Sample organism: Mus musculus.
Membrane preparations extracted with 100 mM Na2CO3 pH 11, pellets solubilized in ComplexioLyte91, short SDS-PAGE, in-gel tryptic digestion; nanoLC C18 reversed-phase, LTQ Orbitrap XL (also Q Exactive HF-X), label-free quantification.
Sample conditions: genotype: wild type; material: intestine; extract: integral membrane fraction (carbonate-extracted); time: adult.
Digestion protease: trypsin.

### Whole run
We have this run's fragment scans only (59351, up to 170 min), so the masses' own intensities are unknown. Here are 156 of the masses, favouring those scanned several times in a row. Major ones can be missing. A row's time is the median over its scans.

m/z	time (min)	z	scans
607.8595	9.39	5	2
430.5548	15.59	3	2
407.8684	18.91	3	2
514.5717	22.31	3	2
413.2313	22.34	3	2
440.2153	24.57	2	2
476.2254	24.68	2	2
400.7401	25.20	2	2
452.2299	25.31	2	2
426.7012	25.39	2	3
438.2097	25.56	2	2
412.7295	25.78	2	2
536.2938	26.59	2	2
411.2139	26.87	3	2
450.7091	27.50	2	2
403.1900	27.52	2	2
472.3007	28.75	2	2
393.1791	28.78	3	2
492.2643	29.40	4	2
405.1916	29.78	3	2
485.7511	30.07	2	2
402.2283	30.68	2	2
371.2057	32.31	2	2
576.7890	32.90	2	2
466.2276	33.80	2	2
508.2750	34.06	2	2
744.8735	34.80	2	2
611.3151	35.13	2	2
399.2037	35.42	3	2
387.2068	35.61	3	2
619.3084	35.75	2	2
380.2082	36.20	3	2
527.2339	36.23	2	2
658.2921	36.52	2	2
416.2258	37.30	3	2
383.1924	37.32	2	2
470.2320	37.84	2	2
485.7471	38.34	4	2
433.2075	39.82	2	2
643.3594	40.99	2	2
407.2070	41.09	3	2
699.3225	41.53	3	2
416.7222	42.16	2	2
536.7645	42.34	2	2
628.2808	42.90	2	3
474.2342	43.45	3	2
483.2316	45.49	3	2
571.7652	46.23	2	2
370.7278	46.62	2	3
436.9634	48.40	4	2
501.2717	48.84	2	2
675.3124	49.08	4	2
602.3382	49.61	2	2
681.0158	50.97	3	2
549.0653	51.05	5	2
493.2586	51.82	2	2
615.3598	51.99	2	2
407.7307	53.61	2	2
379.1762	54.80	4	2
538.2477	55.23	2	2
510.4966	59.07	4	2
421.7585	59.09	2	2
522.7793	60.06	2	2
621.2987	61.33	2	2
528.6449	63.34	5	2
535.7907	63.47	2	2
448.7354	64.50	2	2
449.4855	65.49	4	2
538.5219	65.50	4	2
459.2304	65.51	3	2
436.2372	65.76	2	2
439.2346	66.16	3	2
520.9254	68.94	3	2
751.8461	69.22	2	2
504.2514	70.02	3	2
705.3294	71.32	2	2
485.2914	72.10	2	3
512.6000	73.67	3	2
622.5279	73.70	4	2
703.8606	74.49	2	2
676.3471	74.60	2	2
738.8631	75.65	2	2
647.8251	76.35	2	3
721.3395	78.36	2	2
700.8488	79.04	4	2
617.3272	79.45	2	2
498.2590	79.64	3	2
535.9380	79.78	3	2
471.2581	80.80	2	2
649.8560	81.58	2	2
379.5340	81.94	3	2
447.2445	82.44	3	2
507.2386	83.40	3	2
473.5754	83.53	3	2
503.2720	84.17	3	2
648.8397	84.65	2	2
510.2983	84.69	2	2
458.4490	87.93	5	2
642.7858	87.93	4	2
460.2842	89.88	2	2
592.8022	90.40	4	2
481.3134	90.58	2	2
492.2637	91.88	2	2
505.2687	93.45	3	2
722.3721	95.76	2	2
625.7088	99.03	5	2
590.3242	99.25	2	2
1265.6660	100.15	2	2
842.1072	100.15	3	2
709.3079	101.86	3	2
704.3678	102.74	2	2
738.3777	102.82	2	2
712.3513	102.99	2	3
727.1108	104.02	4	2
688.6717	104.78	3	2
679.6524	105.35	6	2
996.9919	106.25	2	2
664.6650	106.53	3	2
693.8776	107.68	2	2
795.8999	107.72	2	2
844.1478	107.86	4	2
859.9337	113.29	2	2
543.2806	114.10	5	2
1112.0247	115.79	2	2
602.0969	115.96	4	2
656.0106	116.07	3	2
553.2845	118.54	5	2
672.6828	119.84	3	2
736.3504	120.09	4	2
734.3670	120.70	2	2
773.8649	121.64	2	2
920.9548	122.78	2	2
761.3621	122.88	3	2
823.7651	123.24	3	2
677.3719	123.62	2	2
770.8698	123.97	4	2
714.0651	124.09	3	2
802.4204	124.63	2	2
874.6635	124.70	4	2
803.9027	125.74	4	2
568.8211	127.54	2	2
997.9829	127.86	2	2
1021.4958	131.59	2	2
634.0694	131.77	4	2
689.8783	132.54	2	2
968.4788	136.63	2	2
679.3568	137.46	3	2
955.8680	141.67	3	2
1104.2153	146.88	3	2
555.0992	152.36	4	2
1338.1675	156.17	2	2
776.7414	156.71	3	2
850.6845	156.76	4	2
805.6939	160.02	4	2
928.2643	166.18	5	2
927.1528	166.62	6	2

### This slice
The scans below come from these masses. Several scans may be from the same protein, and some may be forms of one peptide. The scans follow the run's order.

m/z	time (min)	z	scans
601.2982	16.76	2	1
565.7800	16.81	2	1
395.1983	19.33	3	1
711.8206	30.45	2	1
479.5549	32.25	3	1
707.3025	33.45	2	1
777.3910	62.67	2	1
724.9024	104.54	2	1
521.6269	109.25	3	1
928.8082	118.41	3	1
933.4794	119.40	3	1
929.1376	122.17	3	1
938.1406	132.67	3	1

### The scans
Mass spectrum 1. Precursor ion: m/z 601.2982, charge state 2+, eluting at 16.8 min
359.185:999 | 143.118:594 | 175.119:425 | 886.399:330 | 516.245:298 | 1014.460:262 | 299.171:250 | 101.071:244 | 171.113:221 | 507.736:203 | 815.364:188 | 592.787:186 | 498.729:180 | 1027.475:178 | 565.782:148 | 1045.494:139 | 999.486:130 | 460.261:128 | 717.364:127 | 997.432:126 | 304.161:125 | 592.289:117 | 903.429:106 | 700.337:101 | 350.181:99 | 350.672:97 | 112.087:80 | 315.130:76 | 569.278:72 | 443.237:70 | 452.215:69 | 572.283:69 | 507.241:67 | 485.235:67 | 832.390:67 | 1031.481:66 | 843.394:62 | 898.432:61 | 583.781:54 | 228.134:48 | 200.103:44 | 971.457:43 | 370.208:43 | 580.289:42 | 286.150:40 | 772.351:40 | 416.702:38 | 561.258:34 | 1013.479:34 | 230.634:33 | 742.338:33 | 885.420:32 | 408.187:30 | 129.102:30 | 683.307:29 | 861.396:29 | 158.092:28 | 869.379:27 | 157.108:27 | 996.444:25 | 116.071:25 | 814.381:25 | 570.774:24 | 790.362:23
Best candidate: AVQADQERER
Match confidence: very high
From: Leucine-rich repeat-containing protein 59 (Lrrc59, Q922Q8)
Ions assigned: 101.071 is immonium Q | 112.087 is immonium R-NH3 | 143.118 is a2 | 157.108 is y1-H2O | 158.092 is y1-NH3 | 171.113 is b2 | 175.119 is y1 | 200.103 is int QA | 228.134 is int VQ | 286.150 is y2-H2O | 299.171 is b3 | 304.161 is y2 | 315.130 is int QAD | 350.181 is y5-H2O^2 | 350.672 is y5-NH3^2 | 359.185 is y5^2 | 370.208 is b4 | 408.187 is y6-NH3^2 | 416.702 is y6^2 | 443.237 is y3-NH3 | 452.215 is y7^2 | 460.261 is y3 | 485.235 is b5 | 507.241 is y8-H2O^2 | 507.736 is y8-NH3^2 | 516.245 is y8^2 | 565.782 is y9^2 | 572.283 is y4-NH3 | 592.289 is parent-H2O^2 | 592.787 is parent-NH3^2 | 700.337 is y5-NH3 | 717.364 is y5 | 742.338 is b7 | 814.381 is y6-H2O | 815.364 is y6-NH3 | 832.390 is y6 | 885.420 is y7-H2O | 886.399 is y7-NH3 | 898.432 is b8 | 903.429 is y7 | 999.486 is a9 | 1013.479 is y8-H2O | 1014.460 is y8-NH3 | 1027.475 is b9 | 1031.481 is y8

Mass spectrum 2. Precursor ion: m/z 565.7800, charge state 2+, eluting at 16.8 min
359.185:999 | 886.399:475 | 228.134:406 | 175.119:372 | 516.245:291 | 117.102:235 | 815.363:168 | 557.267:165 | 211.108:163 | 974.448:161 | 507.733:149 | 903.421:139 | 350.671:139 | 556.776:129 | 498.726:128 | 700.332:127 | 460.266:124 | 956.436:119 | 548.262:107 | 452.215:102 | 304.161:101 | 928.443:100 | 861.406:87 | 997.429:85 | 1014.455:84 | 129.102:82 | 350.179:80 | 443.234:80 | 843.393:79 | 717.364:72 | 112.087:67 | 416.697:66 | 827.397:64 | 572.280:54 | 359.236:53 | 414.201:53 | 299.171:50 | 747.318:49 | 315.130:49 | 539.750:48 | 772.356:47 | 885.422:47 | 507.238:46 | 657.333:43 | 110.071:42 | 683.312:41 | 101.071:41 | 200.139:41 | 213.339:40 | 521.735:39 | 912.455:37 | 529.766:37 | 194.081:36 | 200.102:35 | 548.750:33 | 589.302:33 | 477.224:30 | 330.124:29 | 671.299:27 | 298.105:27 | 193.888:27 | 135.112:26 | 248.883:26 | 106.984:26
Against scan 1, the neutral mass is about 71.04 Da lighter. Shared peaks include that scan's y2, y3, y5, y5^2, y6^2, y7, y7^2 and y8^2. Shifted by that mass: that scan's b3 to 228.134 (b2 here), b4 to 299.171 (b3 here), b5 to 414.201 (b4 here), b7 to 671.299 (b6 here), b8 to 827.397 (b7 here).
Best candidate: VQADQERER
Match confidence: very high
From: Leucine-rich repeat-containing protein 59 (Lrrc59, Q922Q8)
Ions assigned: 101.071 is immonium Q | 112.087 is immonium R-NH3 | 175.119 is y1 | 200.102 is int QA | 200.139 is a2 | 211.108 is b2-NH3 | 228.134 is b2 | 299.171 is b3 | 304.161 is y2 | 315.130 is int QAD | 350.179 is y5-H2O^2 | 350.671 is y5-NH3^2 | 359.185 is y5^2 | 414.201 is b4 | 416.697 is y6^2 | 443.234 is y3-NH3 | 452.215 is y7^2 | 460.266 is y3 | 507.238 is y8-H2O^2 | 507.733 is y8-NH3^2 | 516.245 is y8^2 | 556.776 is parent-H2O^2 | 557.267 is parent-NH3^2 | 572.280 is y4-NH3 | 589.302 is y4 | 671.299 is b6 | 700.332 is y5-NH3 | 717.364 is y5 | 815.363 is y6-NH3 | 827.397 is b7 | 885.422 is y7-H2O | 886.399 is y7-NH3 | 903.421 is y7 | 928.443 is a8 | 956.436 is b8 | 1014.455 is y8-NH3

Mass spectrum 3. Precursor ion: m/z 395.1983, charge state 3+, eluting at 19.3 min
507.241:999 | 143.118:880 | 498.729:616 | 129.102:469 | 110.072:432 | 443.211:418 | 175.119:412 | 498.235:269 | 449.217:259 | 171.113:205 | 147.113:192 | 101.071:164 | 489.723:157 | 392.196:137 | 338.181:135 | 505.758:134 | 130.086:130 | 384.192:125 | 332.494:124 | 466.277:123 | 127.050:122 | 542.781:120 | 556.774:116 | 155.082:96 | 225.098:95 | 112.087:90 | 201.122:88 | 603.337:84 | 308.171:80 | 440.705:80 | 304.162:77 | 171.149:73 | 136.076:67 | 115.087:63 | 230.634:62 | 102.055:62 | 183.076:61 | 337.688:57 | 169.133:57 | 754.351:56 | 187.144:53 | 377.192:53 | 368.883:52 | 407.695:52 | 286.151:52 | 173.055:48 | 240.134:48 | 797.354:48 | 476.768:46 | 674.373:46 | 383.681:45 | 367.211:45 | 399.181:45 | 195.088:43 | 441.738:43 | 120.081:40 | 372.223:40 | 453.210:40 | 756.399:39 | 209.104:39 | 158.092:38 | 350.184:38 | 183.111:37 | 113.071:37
Best candidate: AVQAD[Dehydrated]QERER
Match confidence: low
Alternatives: AVQADQE[Dehydrated]RER (low)
These differ only in where the modification sits.
From: Leucine-rich repeat-containing protein 59 (Lrrc59, Q922Q8)
Ions assigned (best match): 101.071 is immonium Q | 102.055 is immonium E | 112.087 is immonium R-NH3 | 143.118 is a2 | 158.092 is y1-NH3 | 171.113 is b2 | 175.119 is y1 | 230.634 is y3^2 | 286.151 is y2-H2O | 304.162 is y2 | 350.184 is y5-H2O^2 | 399.181 is y6-NH3^2 | 407.695 is y6^2 | 443.211 is y7^2 | 449.217 is b5-H2O | 498.235 is y8-H2O^2 | 498.729 is y8-NH3^2 | 507.241 is y8^2 | 556.774 is y9^2 | 797.354 is y6-NH3

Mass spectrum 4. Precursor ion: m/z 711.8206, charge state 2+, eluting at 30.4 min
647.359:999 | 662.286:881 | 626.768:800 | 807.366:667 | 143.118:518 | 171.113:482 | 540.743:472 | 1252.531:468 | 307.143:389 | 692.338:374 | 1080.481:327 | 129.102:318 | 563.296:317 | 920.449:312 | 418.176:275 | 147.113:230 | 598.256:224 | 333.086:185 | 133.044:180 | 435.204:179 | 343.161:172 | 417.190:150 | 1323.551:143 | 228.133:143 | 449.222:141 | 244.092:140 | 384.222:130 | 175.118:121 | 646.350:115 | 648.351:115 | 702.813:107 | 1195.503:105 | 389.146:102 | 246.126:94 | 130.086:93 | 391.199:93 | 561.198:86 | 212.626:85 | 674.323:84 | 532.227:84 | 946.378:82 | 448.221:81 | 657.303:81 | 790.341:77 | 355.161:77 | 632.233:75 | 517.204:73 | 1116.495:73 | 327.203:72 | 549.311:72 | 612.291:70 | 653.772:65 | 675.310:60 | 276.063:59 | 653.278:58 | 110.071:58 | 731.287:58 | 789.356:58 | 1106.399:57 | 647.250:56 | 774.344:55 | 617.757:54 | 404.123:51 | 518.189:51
Best candidate: VAGDC[Carbamidomethyl]LDEKQC[Carbamidomethyl]K
Match confidence: very high
From: Leucine-rich repeat-containing protein 59 (Lrrc59, Q922Q8)
Ions assigned: 129.102 is y1-H2O | 130.086 is y1-NH3 | 133.044 is immonium C(cam) | 143.118 is a2 | 147.113 is y1 | 171.113 is b2 | 228.133 is b3 | 244.092 is int AGD | 276.063 is int DC[Carbamidomethyl] | 307.143 is y2 | 333.086 is int GDC[Carbamidomethyl] | 343.161 is b4 | 389.146 is int DC[Carbamidomethyl]L | 404.123 is int AGDC[Carbamidomethyl] | 417.190 is y3-H2O | 418.176 is y3-NH3 | 435.204 is y3 | 518.189 is int C[Carbamidomethyl]LDE | 532.227 is y8-NH3^2 | 540.743 is y8^2 | 563.296 is y4 | 598.256 is y9^2 | 617.757 is y10-H2O^2 | 626.768 is y10^2 | 653.278 is y11-H2O^2 | 653.772 is y11-NH3^2 | 662.286 is y11^2 | 674.323 is y5-H2O | 675.310 is y5-NH3 | 692.338 is y5 | 702.813 is parent-H2O^2 | 789.356 is y6-H2O | 790.341 is y6-NH3 | 807.366 is y6 | 920.449 is y7 | 1080.481 is y8 | 1116.495 is b10 | 1195.503 is y9 | 1252.531 is y10

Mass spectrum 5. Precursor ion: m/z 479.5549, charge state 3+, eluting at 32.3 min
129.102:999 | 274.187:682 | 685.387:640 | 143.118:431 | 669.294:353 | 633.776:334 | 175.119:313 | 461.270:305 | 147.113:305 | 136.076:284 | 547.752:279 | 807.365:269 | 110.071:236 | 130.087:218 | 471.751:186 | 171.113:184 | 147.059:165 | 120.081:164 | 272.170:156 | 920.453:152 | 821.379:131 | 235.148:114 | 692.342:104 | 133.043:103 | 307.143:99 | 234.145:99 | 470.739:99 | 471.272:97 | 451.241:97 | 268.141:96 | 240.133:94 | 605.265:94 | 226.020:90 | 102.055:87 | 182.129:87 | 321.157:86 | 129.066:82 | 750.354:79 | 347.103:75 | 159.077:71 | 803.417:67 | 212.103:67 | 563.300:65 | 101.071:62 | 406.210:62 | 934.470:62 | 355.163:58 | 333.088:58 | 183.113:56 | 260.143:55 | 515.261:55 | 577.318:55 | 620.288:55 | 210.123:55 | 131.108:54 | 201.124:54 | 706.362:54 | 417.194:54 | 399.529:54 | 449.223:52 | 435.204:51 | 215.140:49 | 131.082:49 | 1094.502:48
Compared with scan 4, this peptide measures about 14.02 Da heavier. Shared peaks include scan 4's b2, y1, y2, y3, y4, y5, y6 and y7. Shifted by that mass, divided by the ion's charge: that scan's y8 to 1094.502, y8^2 to 547.752, y9^2 to 605.265, y10^2 to 633.776, y11^2 to 669.294.
Best candidate: VAGDC[Propionamide]LDEKQC[Carbamidomethyl]K
Match confidence: high
From: Leucine-rich repeat-containing protein 59 (Lrrc59, Q922Q8)
Ions assigned: 101.071 is immonium Q | 102.055 is immonium E | 129.102 is y1-H2O | 130.087 is y1-NH3 | 133.043 is immonium C(cam) | 143.118 is a2 | 147.113 is y1 | 171.113 is b2 | 210.123 is b3-H2O | 307.143 is y2 | 347.103 is int GDC[Propionamide] | 417.194 is y3-H2O | 435.204 is y3 | 547.752 is y8^2 | 563.300 is y4 | 605.265 is y9^2 | 633.776 is y10^2 | 669.294 is y11^2 | 692.342 is y5 | 807.365 is y6 | 920.453 is y7 | 1094.502 is y8

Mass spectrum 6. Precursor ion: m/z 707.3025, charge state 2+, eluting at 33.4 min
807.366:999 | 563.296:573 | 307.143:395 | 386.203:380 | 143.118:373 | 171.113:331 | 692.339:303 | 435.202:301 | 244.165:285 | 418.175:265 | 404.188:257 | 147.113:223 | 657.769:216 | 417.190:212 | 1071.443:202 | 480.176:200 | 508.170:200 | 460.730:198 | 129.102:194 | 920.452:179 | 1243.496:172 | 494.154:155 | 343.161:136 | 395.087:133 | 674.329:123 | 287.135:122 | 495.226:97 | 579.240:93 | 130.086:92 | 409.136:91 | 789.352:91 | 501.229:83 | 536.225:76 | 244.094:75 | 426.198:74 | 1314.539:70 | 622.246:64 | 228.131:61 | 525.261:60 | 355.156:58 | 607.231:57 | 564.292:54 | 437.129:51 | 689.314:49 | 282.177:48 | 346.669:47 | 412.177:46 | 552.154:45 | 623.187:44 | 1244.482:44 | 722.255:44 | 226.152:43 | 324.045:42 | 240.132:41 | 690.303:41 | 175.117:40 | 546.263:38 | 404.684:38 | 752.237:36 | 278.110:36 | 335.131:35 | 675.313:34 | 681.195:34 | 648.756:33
Compared with scan 4, this peptide measures about 9.04 Da lighter. Shared peaks include scan 4's b4, y1, y2, y3, y4, y5, y6 and y7. Moved by the same mass, divided by the ion's charge: scan 4's y8 to 1071.443, y8^2 to 536.225, y10 to 1243.496, y10^2 to 622.246, y11^2 to 657.769.
Best candidate: VAGDC[Trioxidation]LDEKQC[Carbamidomethyl]K
Match confidence: high
From: Leucine-rich repeat-containing protein 59 (Lrrc59, Q922Q8)
Ions assigned: 129.102 is y1-H2O | 130.086 is y1-NH3 | 143.118 is a2 | 147.113 is y1 | 171.113 is b2 | 228.131 is b3 | 244.094 is int AGD | 307.143 is y2 | 343.161 is b4 | 386.203 is int EKQ | 395.087 is int AGDC[Trioxidation] | 404.188 is y6^2 | 417.190 is y3-H2O | 418.175 is y3-NH3 | 435.202 is y3 | 460.730 is y7^2 | 494.154 is b5 | 501.229 is int DEKQ | 536.225 is y8^2 | 563.296 is y4 | 622.246 is y10^2 | 648.756 is y11-H2O^2 | 657.769 is y11^2 | 674.329 is y5-H2O | 675.313 is y5-NH3 | 692.339 is y5 | 789.352 is y6-H2O | 807.366 is y6 | 920.452 is y7 | 1071.443 is y8 | 1243.496 is y10 | 1314.539 is y11

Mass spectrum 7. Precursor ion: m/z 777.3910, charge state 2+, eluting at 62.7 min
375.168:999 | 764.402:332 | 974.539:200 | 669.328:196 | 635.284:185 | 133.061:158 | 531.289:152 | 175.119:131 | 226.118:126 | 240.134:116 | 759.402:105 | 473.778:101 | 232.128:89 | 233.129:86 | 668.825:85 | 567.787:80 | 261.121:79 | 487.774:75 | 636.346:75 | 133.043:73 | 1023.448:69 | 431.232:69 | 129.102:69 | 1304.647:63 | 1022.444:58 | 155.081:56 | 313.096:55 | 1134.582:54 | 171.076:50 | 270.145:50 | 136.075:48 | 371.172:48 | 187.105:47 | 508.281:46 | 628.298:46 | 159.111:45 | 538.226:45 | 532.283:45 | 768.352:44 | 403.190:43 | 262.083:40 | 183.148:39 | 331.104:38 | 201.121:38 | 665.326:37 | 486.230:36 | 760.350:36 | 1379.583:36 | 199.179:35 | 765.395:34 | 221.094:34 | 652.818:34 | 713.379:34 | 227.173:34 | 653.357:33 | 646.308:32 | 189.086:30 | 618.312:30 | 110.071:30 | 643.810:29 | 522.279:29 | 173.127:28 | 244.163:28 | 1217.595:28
Best candidate: VTGLHQQPLC[Carbamidomethyl]TSVN
Match confidence: very high
From: Leucine-rich repeat-containing protein 59 (Lrrc59, Q922Q8)
Ions assigned: 110.071 is immonium H | 133.043 is immonium C(cam) | 133.061 is y1 | 173.127 is a2 | 201.121 is b2 | 232.128 is y2 | 240.134 is b3-H2O | 371.172 is int PLC[Carbamidomethyl] | 375.168 is int LC[Carbamidomethyl]T | 431.232 is b8^2 | 487.774 is b9^2 | 508.281 is b5 | 567.787 is b10^2 | 618.312 is b11^2 | 636.346 is b6 | 652.818 is b12-H2O^2 | 764.402 is b7 | 974.539 is b9 | 1217.595 is b11-H2O | 1304.647 is b12-H2O

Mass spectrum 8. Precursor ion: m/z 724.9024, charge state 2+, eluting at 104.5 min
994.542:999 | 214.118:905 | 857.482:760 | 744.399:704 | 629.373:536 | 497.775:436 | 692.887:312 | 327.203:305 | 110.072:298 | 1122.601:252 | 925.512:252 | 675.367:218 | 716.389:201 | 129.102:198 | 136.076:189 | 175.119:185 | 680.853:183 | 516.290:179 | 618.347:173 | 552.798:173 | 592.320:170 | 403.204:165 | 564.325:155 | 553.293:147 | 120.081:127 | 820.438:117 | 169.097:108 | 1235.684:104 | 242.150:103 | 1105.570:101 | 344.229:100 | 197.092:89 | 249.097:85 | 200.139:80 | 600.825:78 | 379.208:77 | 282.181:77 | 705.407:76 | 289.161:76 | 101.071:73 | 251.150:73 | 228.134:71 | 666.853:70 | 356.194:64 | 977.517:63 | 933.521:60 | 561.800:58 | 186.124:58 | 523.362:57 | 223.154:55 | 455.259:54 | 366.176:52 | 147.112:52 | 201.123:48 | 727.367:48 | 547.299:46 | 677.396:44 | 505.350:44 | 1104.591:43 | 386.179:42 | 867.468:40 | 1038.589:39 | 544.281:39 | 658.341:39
Best candidate: VNLQHLDLLNNR
Match confidence: very high
From: Leucine-rich repeat-containing protein 59 (Lrrc59, Q922Q8)
Ions assigned: 101.071 is immonium Q | 110.072 is immonium H | 175.119 is y1 | 186.124 is a2 | 197.092 is b2-NH3 | 200.139 is int NL-CO | 214.118 is b2 | 223.154 is int HL-CO | 228.134 is int NL | 242.150 is int LQ | 251.150 is int HL | 289.161 is y2 | 327.203 is b3 | 356.194 is int NLQ | 366.176 is int HLD | 379.208 is int LQH | 386.179 is y3-NH3 | 403.204 is y3 | 455.259 is b4 | 497.775 is y8^2 | 516.290 is y4 | 552.798 is y9-H2O^2 | 553.293 is y9-NH3^2 | 561.800 is y9^2 | 564.325 is a5 | 592.320 is b5 | 618.347 is y10^2 | 629.373 is y5 | 666.853 is y11-NH3^2 | 675.367 is y11^2 | 705.407 is b6 | 716.389 is parent-NH3^2 | 727.367 is y6-NH3 | 744.399 is y6 | 820.438 is b7 | 857.482 is y7 | 933.521 is b8 | 977.517 is y8-NH3 | 994.542 is y8 | 1104.591 is y9-H2O | 1105.570 is y9-NH3 | 1122.601 is y9 | 1235.684 is y10

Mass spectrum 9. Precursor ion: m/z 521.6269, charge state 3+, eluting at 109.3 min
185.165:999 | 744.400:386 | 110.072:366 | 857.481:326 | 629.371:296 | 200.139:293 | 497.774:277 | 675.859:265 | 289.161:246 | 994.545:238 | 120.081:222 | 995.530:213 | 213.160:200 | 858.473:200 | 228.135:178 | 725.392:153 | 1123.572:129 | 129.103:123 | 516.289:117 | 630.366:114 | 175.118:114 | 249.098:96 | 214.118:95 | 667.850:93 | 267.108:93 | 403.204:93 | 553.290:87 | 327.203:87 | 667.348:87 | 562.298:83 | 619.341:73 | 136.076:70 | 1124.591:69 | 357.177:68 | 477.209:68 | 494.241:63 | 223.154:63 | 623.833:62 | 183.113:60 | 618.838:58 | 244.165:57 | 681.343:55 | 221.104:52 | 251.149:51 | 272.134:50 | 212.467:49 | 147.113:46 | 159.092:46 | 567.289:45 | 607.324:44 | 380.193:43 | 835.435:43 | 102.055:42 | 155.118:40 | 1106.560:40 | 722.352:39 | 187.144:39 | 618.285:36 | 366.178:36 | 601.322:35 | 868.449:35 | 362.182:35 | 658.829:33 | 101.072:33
Relative to scan 8, the neutral mass is about 114.07 Da heavier. The peaks in common include that scan's y2, y3, y4, y5, y6, y7, y8 and y8^2. Moved by the same mass, divided by the ion's charge: that scan's y9^2 to 618.838 (y10^2 here).
Best candidate: LVNLQ[Deamidated]HLDLLNNR
Match confidence: very high
From: Leucine-rich repeat-containing protein 59 (Lrrc59, Q922Q8)
Ions assigned: 110.072 is immonium H | 175.118 is y1 | 185.165 is a2 | 200.139 is int NL-CO | 213.160 is b2 | 214.118 is int VN | 223.154 is int HL-CO | 228.135 is int NL | 251.149 is int HL | 267.108 is int Q[Deamidated]H | 272.134 is y2-NH3 | 289.161 is y2 | 327.203 is b3 | 357.177 is int NLQ[Deamidated] | 366.178 is int HLD | 380.193 is int LQ[Deamidated]H | 403.204 is y3 | 497.774 is y8^2 | 516.289 is y4 | 553.290 is y9-H2O^2 | 562.298 is y9^2 | 618.838 is y10^2 | 619.341 is y10^2 M+1 | 629.371 is y5 | 667.348 is y11-NH3^2 | 667.850 is y11-NH3^2 M+1 | 675.859 is y11^2 | 725.392 is y12^2 | 744.400 is y6 | 857.481 is y7 | 994.545 is y8 | 1106.560 is y9-NH3 | 1123.572 is y9

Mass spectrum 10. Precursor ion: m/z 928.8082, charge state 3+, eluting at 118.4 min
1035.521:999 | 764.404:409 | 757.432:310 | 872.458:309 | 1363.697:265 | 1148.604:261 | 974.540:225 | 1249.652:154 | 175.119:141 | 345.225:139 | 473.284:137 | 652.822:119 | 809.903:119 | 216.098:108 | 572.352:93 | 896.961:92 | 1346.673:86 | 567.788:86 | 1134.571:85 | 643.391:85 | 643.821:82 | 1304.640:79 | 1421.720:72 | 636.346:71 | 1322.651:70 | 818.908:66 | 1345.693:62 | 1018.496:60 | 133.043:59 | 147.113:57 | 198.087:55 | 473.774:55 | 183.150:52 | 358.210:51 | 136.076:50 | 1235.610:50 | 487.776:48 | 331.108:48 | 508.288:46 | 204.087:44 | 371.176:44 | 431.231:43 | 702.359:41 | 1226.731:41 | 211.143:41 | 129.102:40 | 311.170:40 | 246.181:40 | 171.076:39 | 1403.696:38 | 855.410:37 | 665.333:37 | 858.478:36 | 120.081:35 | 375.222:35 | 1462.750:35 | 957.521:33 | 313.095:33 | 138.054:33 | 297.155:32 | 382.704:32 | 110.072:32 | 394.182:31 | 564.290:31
Against scan 7, this peptide measures about 1230.64 Da heavier. Shared peaks include that scan's b5, b6, b7, b8^2, b9, b9^2 and b10^2. Moved by the same mass: that scan's y1 to 1363.697 (y12 here).
Best candidate: VTGLHQQPLC[Carbamidomethyl]TSVNTIYDNAVQGLR
Match confidence: very high
From: Leucine-rich repeat-containing protein 59 (Lrrc59, Q922Q8)
Ions assigned: 110.072 is immonium H | 133.043 is immonium C(cam) | 136.076 is immonium Y | 175.119 is y1 | 183.150 is int PL-CO | 198.087 is int NT-H2O | 211.143 is int PL | 216.098 is int NT | 345.225 is y3 | 371.176 is int PLC[Carbamidomethyl] | 382.704 is b7^2 | 394.182 is int HQQ | 431.231 is b8^2 | 473.284 is y4 | 487.776 is b9^2 | 508.288 is b5 | 567.788 is b10^2 | 572.352 is y5 | 636.346 is b6 | 643.391 is y6 | 652.822 is b12-H2O^2 | 702.359 is b13-H2O^2 | 757.432 is y7 | 764.404 is b7 | 809.903 is b15-H2O^2 | 818.908 is b15^2 | 872.458 is y8 | 957.521 is b9-NH3 | 974.540 is b9 | 1018.496 is y9-NH3 | 1035.521 is y9 | 1134.571 is b10 | 1148.604 is y10 | 1235.610 is b11 | 1249.652 is y11 | 1304.640 is b12-H2O | 1322.651 is b12 | 1345.693 is y12-H2O | 1346.673 is y12-NH3 | 1363.697 is y12 | 1421.720 is b13

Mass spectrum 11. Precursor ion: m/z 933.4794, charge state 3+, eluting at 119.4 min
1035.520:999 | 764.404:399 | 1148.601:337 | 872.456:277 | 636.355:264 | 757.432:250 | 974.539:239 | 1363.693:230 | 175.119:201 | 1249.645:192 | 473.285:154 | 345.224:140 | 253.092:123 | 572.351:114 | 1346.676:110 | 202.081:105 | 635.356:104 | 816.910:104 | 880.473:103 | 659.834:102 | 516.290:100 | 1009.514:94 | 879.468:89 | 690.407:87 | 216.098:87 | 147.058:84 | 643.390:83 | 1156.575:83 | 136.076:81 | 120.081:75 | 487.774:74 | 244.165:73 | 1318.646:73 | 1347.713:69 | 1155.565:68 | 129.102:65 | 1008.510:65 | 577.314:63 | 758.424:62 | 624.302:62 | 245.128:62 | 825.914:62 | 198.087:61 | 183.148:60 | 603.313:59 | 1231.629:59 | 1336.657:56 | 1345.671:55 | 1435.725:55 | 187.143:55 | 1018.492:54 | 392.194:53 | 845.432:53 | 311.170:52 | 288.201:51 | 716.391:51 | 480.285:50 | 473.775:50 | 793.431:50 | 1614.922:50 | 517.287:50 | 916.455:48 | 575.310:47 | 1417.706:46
Against scan 10, this peptide measures about 14.01 Da heavier. Shared peaks include scan 10's y3, y4, y5, y6, y7, y8, y9 and y12. Moved by the same mass, divided by the ion's charge: scan 10's b11 to 1249.645, b12 to 1336.657, b13 to 1435.725, b15^2 to 825.914.
Best candidate: VTGLHQQPLC[Propionamide]TSVNTIYDNAVQGLR
Match confidence: low
From: Leucine-rich repeat-containing protein 59 (Lrrc59, Q922Q8), if the peptide is right
Ions assigned: 136.076 is immonium Y | 175.119 is y1 | 198.087 is int NT-H2O | 216.098 is int NT | 288.201 is y2 | 345.224 is y3 | 473.285 is y4 | 487.774 is b9^2 | 572.351 is y5 | 643.390 is y6 | 659.834 is b12-H2O^2 | 757.432 is y7 | 764.404 is b7 | 816.910 is b15-H2O^2 | 825.914 is b15^2 | 872.456 is y8 | 974.539 is b9 | 1009.514 is y18-NH3^2 | 1018.492 is y9-NH3 | 1035.520 is y9 | 1231.629 is b11-H2O | 1249.645 is b11 | 1318.646 is b12-H2O | 1336.657 is b12 | 1345.671 is y12-H2O | 1346.676 is y12-NH3 | 1363.693 is y12 | 1435.725 is b13

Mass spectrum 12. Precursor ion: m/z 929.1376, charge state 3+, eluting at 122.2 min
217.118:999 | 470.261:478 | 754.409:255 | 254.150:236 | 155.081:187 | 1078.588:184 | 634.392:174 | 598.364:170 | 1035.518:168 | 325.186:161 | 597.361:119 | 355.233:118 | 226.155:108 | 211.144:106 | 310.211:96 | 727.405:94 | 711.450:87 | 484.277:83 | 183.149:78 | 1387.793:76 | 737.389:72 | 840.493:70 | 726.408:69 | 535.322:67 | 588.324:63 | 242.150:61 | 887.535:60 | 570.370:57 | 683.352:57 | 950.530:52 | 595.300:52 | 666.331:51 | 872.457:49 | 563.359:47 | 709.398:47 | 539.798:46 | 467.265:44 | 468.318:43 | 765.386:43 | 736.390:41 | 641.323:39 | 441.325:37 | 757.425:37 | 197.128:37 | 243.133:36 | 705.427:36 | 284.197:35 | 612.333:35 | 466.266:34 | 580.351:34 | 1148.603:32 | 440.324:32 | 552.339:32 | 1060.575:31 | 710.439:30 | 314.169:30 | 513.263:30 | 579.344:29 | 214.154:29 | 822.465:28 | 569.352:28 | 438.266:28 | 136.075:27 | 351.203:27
Best candidate: VTGLHQQ[Deamidated]PLC[Carbamidomethyl]TSVNTIYDNAVQGLR
Match confidence: very low
Alternatives: VTGLHQ[Deamidated]QPLC[Carbamidomethyl]TSVNTIYDNAVQGLR (very low)
These differ only in where the modification sits.
From: Leucine-rich repeat-containing protein 59 (Lrrc59, Q922Q8), if the peptide is right
Ions assigned (best match): 136.075 is immonium Y | 737.389 is a7 | 757.425 is y7 | 765.386 is b7 | 872.457 is y8 | 1035.518 is y9 | 1148.603 is y10

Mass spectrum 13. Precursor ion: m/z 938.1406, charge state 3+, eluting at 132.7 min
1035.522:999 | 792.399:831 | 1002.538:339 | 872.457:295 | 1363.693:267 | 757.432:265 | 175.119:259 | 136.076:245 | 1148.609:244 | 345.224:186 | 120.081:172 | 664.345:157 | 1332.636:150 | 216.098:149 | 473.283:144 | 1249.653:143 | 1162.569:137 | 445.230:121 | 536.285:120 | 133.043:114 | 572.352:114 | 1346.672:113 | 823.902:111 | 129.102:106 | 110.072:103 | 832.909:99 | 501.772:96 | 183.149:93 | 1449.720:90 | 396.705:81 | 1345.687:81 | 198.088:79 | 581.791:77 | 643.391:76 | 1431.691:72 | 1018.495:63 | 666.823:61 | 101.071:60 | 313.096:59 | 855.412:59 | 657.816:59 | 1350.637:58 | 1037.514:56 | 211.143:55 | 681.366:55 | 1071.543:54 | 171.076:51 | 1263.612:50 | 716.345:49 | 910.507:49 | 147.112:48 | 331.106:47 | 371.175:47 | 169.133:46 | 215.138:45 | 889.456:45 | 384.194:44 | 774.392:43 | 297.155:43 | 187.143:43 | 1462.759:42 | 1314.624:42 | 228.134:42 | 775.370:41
Relative to scan 10, the neutral mass is about 28.00 Da heavier. Recurring here: that scan's y5, y6, y7, y8, y9, y10, y11 and y12. Shifted by that mass, divided by the ion's charge: that scan's b5 to 536.285, b6 to 664.345, b7 to 792.399, b7^2 to 396.705, b8^2 to 445.230.
Best candidate: [Formyl]-VTGLHQQPLC[Carbamidomethyl]TSVNTIYDNAVQGLR
Match confidence: moderate
Alternatives: VT[Formyl]GLHQQPLC[Carbamidomethyl]TSVNTIYDNAVQGLR (very low)
These differ only in where the modification sits.
From: Leucine-rich repeat-containing protein 59 (Lrrc59, Q922Q8)
Ions assigned (best match): 101.071 is immonium Q | 110.072 is immonium H | 133.043 is immonium C(cam) | 136.076 is immonium Y | 175.119 is y1 | 183.149 is int PL-CO | 187.143 is int TI-CO | 198.088 is int NT-H2O | 211.143 is int PL | 215.138 is int TI | 216.098 is int NT | 228.134 is int VQ | 345.224 is y3 | 371.175 is int PLC[Carbamidomethyl] | 396.705 is b7^2 | 445.230 is b8^2 | 473.283 is y4 | 501.772 is b9^2 | 536.285 is b5 | 572.352 is y5 | 581.791 is b10^2 | 643.391 is y6 | 664.345 is b6 | 666.823 is b12-H2O^2 | 716.345 is b13-H2O^2 | 757.432 is y7 | 774.392 is b7-H2O | 775.370 is b7-NH3 | 792.399 is b7 | 823.902 is b15-H2O^2 | 832.909 is b15^2 | 872.457 is y8 | 889.456 is b8 | 1002.538 is b9 | 1018.495 is y9-NH3 | 1035.522 is y9 | 1148.609 is y10 | 1162.569 is b10 | 1249.653 is y11 | 1263.612 is b11 | 1332.636 is b12-H2O | 1345.687 is y12-H2O | 1346.672 is y12-NH3 | 1350.637 is b12 | 1363.693 is y12 | 1431.691 is b13-H2O | 1449.720 is b13 | 1462.759 is y13

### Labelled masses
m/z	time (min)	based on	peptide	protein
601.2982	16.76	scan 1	AVQADQERER	Lrrc59
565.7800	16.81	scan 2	VQADQERER	Lrrc59
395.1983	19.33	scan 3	AVQAD[Dehydrated]QERER (site uncertain)	Lrrc59
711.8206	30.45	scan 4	VAGDC[Carbamidomethyl]LDEKQC[Carbamidomethyl]K	Lrrc59
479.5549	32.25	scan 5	VAGDC[Propionamide]LDEKQC[Carbamidomethyl]K	Lrrc59
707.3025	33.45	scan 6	VAGDC[Trioxidation]LDEKQC[Carbamidomethyl]K	Lrrc59
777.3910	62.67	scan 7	VTGLHQQPLC[Carbamidomethyl]TSVN	Lrrc59
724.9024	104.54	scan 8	VNLQHLDLLNNR	Lrrc59
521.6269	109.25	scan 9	LVNLQ[Deamidated]HLDLLNNR	Lrrc59
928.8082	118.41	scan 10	VTGLHQQPLC[Carbamidomethyl]TSVNTIYDNAVQGLR	Lrrc59
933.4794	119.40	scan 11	VTGLHQQPLC[Propionamide]TSVNTIYDNAVQGLR (uncertain)	Lrrc59, if the peptide is right
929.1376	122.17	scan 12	VTGLHQQ[Deamidated]PLC[Carbamidomethyl]TSVNTIYDNAVQGLR (only a guess)	Lrrc59, if the peptide is right
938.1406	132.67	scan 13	[Formyl]-VTGLHQQPLC[Carbamidomethyl]TSVNTIYDNAVQGLR (site uncertain)	Lrrc59

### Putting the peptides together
- Scans 1, 2, 3, 4, 5, 6, 7, 8, 9, 10 and 13: 7 peptides of Leucine-rich repeat-containing protein 59 (Lrrc59, Q922Q8). These scans cover residues 84-96, 127-138, 150-159 and 268-292 of its 307 residues. Scans 11 and 12 may belong here too.